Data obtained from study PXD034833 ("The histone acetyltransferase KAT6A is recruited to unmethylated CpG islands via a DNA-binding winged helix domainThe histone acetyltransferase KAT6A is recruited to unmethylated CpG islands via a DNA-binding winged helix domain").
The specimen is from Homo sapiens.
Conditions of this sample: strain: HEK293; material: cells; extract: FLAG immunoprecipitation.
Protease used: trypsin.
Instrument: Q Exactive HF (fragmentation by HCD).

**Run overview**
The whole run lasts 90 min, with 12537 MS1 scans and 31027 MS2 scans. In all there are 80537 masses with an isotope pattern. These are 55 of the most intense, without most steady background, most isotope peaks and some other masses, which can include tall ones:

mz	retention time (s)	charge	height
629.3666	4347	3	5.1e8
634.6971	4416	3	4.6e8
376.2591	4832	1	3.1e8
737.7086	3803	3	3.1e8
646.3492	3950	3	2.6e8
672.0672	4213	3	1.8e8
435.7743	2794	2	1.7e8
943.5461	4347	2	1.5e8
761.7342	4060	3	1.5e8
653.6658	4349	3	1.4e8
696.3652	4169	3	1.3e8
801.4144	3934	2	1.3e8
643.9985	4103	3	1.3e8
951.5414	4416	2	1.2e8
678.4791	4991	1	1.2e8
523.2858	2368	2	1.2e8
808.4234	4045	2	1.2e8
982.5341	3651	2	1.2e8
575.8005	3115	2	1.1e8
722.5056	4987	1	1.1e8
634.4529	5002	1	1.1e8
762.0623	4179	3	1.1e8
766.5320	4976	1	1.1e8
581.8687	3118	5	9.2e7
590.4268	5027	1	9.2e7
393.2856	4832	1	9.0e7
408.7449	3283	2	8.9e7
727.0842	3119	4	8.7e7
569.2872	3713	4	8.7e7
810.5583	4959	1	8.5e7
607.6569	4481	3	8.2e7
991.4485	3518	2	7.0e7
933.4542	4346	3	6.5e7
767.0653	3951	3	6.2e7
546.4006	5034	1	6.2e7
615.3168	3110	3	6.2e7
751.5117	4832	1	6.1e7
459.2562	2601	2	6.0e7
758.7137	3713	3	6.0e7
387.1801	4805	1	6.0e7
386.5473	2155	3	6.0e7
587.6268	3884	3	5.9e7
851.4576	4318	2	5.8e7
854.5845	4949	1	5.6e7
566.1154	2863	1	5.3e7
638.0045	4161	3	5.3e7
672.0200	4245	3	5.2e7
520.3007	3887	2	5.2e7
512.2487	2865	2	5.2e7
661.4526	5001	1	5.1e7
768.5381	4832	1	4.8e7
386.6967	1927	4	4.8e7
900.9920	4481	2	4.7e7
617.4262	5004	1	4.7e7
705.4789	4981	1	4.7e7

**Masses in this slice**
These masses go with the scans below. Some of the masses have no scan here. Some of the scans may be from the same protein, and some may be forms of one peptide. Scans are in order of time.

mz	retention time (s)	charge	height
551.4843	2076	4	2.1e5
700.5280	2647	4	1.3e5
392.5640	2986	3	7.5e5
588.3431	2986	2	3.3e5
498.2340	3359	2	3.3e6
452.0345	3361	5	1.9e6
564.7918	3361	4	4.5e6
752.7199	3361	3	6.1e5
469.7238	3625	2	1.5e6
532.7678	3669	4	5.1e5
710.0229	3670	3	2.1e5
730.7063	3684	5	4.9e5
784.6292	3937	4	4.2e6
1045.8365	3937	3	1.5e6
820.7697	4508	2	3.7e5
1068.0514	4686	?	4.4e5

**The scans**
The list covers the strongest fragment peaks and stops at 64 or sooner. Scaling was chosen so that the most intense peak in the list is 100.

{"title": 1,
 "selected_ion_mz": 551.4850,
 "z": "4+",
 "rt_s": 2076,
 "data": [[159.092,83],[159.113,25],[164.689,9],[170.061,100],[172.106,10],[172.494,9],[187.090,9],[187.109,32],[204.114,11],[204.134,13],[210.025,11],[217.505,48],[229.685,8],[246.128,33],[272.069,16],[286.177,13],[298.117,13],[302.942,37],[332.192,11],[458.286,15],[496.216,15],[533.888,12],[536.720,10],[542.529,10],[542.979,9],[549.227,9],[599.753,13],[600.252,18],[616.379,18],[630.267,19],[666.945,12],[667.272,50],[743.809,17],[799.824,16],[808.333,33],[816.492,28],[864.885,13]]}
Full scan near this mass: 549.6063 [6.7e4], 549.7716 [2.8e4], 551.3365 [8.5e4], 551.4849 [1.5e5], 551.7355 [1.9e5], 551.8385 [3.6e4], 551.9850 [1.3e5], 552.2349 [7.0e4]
Peptide matches: {"WQC(+57.02)IEC(+57.02)KTC(+57.02)SSC(+57.02)RDQGK": "very strong, 99%"}
Labelled peaks:
159.09,imm(W)
187.11,y2-NH3
204.13,y2
298.12,b2-NH3
332.19,y3
496.22,y12 3+
549.23,y9 2+
599.75,y10 2+
600.25,y10 2+ isotope
630.27,y15 3+
667.27,b15 3+
743.81,y12 2+
799.82,y13-NH3 2+
808.33,y13 2+
864.89,y14 2+

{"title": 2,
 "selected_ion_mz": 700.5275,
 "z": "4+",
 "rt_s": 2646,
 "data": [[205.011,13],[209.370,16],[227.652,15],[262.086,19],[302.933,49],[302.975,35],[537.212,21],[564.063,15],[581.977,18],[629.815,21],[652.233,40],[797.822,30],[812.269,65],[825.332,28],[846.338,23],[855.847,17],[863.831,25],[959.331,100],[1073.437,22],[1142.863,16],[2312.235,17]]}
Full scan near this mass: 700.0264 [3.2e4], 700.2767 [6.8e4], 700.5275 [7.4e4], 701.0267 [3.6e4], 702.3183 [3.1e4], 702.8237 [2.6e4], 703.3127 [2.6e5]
Peptide matches: {"TC(+57.02)SSC(+57.02)RDQGKNADNMLFC(+57.02)DSC(+57.02)DR picked at isotope +2": "strong, 85%"}
Labelled peaks:
262.09,b2
537.21,y4
652.23,y5
797.82,b14 2+
812.27,y6
959.33,y7
1073.44,b18 2+

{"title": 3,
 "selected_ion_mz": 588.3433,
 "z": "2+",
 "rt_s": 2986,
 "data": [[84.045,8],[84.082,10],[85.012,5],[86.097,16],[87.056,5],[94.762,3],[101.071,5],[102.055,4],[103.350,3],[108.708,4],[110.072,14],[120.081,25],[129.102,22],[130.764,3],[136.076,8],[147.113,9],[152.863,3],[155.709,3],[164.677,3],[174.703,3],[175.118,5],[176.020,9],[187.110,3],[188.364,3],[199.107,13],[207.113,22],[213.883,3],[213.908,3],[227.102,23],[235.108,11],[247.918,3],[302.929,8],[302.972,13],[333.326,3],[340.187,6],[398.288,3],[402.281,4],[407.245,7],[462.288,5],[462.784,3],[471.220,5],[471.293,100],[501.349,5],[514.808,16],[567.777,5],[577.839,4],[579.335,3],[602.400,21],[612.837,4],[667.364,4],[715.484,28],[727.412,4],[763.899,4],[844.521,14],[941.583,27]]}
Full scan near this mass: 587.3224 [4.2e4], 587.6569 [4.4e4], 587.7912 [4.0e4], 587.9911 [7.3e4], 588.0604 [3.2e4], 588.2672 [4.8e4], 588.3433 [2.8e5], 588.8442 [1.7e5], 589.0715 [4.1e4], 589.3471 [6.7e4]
Peptide matches: {"FSPELTVRVK": "very strong, 99%"}
Labelled peaks:
84.05,imm(E-H2O)
84.08,imm(K-NH3)
86.10,imm(L/I)
102.06,imm(E)
120.08,imm(F)
129.10,y1-H2O
147.11,y1
199.11,int PE-CO
207.11,a2
227.10,int PE
235.11,b2
340.19,int PEL
402.28,y3
462.29,y8-H2O 2+
462.78,y8-NH3 2+
471.29,y8 2+
501.35,y4
514.81,y9 2+
579.34,parent-H2O 2+
602.40,y5
715.48,y6
844.52,y7
941.58,y8

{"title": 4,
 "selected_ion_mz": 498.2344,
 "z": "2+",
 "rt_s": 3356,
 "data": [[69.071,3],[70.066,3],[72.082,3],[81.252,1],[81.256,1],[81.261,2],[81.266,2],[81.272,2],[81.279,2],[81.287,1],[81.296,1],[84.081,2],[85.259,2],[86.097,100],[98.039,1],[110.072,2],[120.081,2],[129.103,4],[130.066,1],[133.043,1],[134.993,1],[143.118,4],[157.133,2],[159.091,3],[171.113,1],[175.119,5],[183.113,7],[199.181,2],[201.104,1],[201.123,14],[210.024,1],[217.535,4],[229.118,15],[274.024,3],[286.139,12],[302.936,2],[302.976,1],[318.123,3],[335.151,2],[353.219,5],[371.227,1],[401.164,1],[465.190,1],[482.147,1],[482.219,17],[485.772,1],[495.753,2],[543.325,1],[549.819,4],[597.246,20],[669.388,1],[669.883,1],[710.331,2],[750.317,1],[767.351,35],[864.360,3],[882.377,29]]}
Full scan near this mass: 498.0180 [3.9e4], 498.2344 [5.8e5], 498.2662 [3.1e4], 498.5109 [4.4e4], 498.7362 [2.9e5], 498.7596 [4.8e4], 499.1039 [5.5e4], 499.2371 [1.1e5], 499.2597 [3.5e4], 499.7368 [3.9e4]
Peptide matches: {"IDGLDFC(+57.02)R": "very strong, 99%"}
Labelled peaks:
86.10,imm(L/I)
120.08,imm(F)
133.04,imm(C(cam))
143.12,int GL-CO
171.11,int GL
175.12,y1
201.12,a2
229.12,b2
286.14,b3
318.12,y2-NH3
335.15,y2
401.16,int DGLD
465.19,y3-NH3
482.22,y3
597.25,y4
710.33,y5
767.35,y6
864.36,y7-H2O
882.38,y7

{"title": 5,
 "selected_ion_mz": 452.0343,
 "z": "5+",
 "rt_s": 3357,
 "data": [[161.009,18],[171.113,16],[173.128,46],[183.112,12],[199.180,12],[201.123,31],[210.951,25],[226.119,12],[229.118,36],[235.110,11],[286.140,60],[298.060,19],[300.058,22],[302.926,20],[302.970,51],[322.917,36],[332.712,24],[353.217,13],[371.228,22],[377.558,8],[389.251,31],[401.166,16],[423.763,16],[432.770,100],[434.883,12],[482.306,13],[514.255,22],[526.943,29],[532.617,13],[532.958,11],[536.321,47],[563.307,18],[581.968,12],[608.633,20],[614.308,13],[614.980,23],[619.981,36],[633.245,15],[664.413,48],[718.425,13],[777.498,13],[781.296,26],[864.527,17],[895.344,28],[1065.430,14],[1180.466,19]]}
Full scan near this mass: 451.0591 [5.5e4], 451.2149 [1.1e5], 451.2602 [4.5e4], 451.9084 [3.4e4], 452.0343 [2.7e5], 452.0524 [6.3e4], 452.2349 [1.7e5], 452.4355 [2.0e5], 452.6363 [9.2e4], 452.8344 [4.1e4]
Peptide matches: {"IDGLDFC(+57.02)RDSNVSLKFNKK": "very strong, 99%"}
Labelled peaks:
171.11,int GL
201.12,a2
229.12,b2
286.14,b3
332.71,y5 2+
389.25,y3
401.17,int DGLD
423.76,y7-H2O 2+
432.77,y7 2+
482.31,y8 2+
514.26,b5
532.62,y13 3+
536.32,y4
619.98,y15 3+
664.41,y5
777.50,y6
864.53,y7

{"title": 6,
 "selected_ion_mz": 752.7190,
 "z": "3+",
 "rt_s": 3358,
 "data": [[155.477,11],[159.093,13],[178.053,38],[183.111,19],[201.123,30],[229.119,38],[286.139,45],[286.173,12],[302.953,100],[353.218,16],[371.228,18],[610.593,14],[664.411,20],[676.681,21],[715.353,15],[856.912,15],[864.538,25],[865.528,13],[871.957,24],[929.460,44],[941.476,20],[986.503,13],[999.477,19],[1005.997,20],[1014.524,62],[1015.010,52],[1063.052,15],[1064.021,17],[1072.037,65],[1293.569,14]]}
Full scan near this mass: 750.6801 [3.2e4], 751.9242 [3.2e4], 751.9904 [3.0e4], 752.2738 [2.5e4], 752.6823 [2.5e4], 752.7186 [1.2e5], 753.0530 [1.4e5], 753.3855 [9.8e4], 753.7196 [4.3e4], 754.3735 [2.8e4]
Same neutral mass as scan 5, at another charge and at about the same time. Shared peaks include scan 5's b2, b3, y5 and y7.
Peptide matches: {"IDGLDFC(+57.02)RDSNVSLKFNKK": "strong, 90%"}
Labelled peaks:
201.12,a2
229.12,b2
286.14,b3
664.41,y5
676.68,y17 3+
864.54,y7
871.96,y14 2+
929.46,y15 2+
1006.00,y17-NH3 2+
1014.52,y17 2+
1072.04,y18 2+
1293.57,b11

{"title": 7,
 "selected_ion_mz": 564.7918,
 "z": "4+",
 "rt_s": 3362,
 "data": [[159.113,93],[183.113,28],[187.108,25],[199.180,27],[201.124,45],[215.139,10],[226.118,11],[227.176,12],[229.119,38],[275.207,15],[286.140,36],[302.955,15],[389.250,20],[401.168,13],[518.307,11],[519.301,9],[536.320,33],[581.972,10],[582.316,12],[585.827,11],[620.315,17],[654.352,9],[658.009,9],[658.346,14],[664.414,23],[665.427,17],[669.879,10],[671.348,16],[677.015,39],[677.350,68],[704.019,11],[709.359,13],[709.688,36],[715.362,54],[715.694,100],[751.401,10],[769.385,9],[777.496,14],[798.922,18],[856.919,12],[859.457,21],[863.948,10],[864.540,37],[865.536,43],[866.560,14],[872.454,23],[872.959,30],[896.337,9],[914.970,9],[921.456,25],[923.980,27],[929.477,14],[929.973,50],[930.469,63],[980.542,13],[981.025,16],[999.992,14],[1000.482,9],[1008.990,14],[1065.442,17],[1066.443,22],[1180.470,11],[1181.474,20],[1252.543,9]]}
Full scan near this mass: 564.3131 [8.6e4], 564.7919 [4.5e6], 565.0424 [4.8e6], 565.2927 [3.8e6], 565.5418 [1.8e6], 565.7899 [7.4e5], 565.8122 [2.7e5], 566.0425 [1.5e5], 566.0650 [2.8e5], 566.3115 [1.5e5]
The same neutral mass as scan 6, at another charge and at about the same time. The peaks in common include that scan's b2, b3, y5, y7 and y15 2+.
Peptide matches: {"IDGLDFC(+57.02)RDSNVSLKFNKK": "very strong, 99%"}
Labelled peaks:
201.12,a2
229.12,b2
275.21,y2
286.14,b3
389.25,y3
518.31,y4-H2O
536.32,y4
664.41,y5
704.02,b18 3+
777.50,y6
864.54,y7
929.48,y15 2+

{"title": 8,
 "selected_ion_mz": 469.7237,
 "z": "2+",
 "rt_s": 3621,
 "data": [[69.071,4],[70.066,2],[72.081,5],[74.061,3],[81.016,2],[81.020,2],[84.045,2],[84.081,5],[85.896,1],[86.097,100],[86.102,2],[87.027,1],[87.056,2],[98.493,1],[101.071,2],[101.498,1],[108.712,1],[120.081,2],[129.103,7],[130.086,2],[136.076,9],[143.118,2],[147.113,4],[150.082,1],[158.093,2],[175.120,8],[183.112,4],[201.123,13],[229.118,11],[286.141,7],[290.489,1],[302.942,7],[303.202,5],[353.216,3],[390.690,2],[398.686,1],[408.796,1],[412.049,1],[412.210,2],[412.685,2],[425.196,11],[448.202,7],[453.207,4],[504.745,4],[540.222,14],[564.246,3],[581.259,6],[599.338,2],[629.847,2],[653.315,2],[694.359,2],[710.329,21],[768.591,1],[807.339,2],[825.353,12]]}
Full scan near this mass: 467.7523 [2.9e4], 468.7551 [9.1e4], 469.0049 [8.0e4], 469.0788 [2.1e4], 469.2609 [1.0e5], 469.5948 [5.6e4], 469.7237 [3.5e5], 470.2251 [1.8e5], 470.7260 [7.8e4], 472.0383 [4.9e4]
Relative to scan 4, the neutral mass is about 57.02 Da lighter. The peaks in common include that scan's b2, b3 and y1. Shifted by that mass: that scan's y3 to 425.20, y4 to 540.22, y5 to 653.32, y6 to 710.33, y7 to 825.35.
Peptide matches: {"IDGLDFCR": "very strong, 99%"}
Labelled peaks:
86.10,imm(L/I)
120.08,imm(F)
158.09,y1-NH3
175.12,y1
201.12,a2
229.12,b2
286.14,b3
425.20,y3
540.22,y4
653.32,y5
710.33,y6
807.34,y7-H2O
825.35,y7

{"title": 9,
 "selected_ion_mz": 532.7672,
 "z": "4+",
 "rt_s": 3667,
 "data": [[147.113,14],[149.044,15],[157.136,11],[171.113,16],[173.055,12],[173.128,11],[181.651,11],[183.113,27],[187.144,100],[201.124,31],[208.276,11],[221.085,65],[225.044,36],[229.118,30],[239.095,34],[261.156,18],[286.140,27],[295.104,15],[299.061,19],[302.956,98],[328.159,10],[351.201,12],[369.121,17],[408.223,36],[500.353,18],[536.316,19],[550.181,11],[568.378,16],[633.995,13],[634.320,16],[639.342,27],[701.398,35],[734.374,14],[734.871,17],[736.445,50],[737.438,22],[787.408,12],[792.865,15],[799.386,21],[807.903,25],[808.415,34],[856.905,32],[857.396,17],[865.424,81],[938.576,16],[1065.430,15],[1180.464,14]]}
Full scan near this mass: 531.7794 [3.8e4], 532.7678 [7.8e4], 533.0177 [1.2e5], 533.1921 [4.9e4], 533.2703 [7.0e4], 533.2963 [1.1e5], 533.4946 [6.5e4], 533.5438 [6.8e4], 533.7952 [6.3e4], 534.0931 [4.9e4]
Compared with scan 5, the neutral mass is about 128.10 Da lighter. Shared peaks include scan 5's b2 and b3. Moved by the same mass: that scan's y3 to 261.16 (y2 here), y4 to 408.22 (y3 here), y5 to 536.32 (y4 here), y7 to 736.45 (y6 here).
Peptide matches: {"IDGLDFC(+57.02)RDSNVSLKFNK": "very strong, 99%"}
Labelled peaks:
147.11,y1
201.12,a2
229.12,b2
261.16,y2
286.14,b3
408.22,y3
536.32,y4
634.00,y16 3+
734.37,y12 2+
734.87,y12 2+ isotope
736.45,y6
799.39,y13-NH3 2+
807.90,y13 2+
856.91,y14-NH3 2+
865.42,y14 2+

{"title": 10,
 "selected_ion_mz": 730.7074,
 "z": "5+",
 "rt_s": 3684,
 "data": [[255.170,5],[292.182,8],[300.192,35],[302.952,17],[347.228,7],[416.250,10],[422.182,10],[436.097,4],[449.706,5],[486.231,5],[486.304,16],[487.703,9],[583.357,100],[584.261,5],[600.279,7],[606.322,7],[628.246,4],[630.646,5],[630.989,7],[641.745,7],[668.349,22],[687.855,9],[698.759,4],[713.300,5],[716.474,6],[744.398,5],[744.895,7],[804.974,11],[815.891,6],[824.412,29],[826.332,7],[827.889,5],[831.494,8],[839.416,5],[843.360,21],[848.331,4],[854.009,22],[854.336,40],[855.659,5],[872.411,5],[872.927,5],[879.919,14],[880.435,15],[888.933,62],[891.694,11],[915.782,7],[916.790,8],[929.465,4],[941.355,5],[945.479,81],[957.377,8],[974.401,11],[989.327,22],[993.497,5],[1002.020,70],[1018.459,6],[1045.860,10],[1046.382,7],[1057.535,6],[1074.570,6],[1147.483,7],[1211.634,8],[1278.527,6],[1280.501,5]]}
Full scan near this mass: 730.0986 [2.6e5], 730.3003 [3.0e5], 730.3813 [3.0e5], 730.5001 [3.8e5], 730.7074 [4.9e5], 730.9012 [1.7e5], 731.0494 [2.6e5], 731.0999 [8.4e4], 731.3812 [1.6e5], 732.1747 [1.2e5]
Peptide matches: {"DQGKNADNMLFC(+57.02)DSC(+57.02)DRGFHMEC(+57.02)C(+57.02)DPPLTR picked at isotope +3": "strong, 90%"}
Labelled peaks:
292.18,y5 2+
422.18,b8 2+
436.10,int C(+57.02)C(+57.02)D
486.30,y4
487.70,b9 2+
583.36,y5
713.30,y17 3+
804.97,y19 3+
826.33,b8-NH3
843.36,b8
854.01,y20 3+
891.69,y21 3+
957.38,b9-NH3
974.40,b9
1147.48,y9
1278.53,y10
1280.50,y20 2+

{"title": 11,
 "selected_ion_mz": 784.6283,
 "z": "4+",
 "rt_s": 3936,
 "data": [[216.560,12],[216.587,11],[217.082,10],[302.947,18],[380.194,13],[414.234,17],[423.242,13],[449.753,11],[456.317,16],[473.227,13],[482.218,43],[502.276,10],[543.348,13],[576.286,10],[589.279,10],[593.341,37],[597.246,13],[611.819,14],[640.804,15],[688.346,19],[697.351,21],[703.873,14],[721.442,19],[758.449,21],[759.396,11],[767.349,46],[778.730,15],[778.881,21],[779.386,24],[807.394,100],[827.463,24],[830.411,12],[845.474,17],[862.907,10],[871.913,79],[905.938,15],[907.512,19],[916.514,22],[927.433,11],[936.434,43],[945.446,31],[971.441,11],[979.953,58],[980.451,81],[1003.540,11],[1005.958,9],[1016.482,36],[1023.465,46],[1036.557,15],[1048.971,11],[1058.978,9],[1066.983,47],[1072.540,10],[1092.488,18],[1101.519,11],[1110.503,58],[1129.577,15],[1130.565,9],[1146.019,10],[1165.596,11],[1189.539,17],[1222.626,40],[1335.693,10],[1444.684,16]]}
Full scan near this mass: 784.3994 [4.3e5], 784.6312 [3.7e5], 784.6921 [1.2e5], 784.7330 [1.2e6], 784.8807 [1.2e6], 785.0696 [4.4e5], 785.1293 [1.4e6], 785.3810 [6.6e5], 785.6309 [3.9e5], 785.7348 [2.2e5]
Relative to scan 4, this peptide measures about 2140.03 Da heavier. Recurring here: scan 4's y3, y4 and y6.
Peptide matches: {"KITLSSQSASSSSEEGYLERIDGLDFC(+57.02)R": "very strong, 99%"}
Labelled peaks:
217.08,int SE
414.23,b8-H2O 2+
423.24,b8 2+
449.75,b9-H2O 2+
456.32,b4
482.22,y3
502.28,b10 2+
543.35,b5
576.29,y9 2+
597.25,y4
640.80,y10 2+
688.35,b14-H2O 2+
697.35,b14 2+
758.45,b7
767.35,y6
778.88,y12 2+
779.39,y12 2+ isotope
807.39,y13 2+
827.46,b8-H2O
845.47,b8
862.91,b17-H2O 2+
871.91,b17 2+
916.51,b9
927.43,y15-H2O 2+
936.43,y15 2+
971.44,y16-NH3 2+
979.95,y16 2+
980.45,y16 2+ isotope
1003.54,b10
1023.47,y17 2+
1066.98,y18 2+
1110.50,y19 2+
1146.02,y20 2+
1189.54,y21 2+
Likely interfering peptide: RMATEVAADALGEEWKGYVVR, charge 3, m/z 784.40; its peaks: b5 589.28, y5 593.34, y6 721.44, y7 907.51, b9 945.45, b10 1016.48, y8 1036.56, y9 1165.60, y10 1222.63, b14 1444.68

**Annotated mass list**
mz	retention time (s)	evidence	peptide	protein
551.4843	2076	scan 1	WQC(+57.02)IEC(+57.02)KTC(+57.02)SSC(+57.02)RDQGK	KAT6A
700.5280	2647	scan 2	TC(+57.02)SSC(+57.02)RDQGKNADNMLFC(+57.02)DSC(+57.02)DR picked at isotope +2	KAT6A
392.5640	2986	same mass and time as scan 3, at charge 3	FSPELTVRVK	KAT6A
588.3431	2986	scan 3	FSPELTVRVK	KAT6A
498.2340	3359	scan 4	IDGLDFC(+57.02)R	KAT6A
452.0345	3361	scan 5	IDGLDFC(+57.02)RDSNVSLKFNKK	KAT6A
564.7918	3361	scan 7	IDGLDFC(+57.02)RDSNVSLKFNKK	KAT6A
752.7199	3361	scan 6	IDGLDFC(+57.02)RDSNVSLKFNKK	KAT6A
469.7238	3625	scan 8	IDGLDFCR	KAT6A
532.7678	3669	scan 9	IDGLDFC(+57.02)RDSNVSLKFNK	KAT6A
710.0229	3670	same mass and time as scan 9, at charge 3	IDGLDFC(+57.02)RDSNVSLKFNK	KAT6A
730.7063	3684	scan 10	DQGKNADNMLFC(+57.02)DSC(+57.02)DRGFHMEC(+57.02)C(+57.02)DPPLTR picked at isotope +3	KAT6A
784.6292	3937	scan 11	KITLSSQSASSSSEEGYLERIDGLDFC(+57.02)R	KAT6A
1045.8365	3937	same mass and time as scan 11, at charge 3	KITLSSQSASSSSEEGYLERIDGLDFC(+57.02)R	KAT6A
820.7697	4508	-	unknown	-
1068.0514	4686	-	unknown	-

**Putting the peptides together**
- Scans 1, 2, 3, 4, 5, 6, 7, 8, 9, 10 and 11: 8 peptides of Histone acetyltransferase KAT6A (KAT6A, Q92794). These scans cover residues 244-253, 257-299 and 367-405 of its 2004 residues.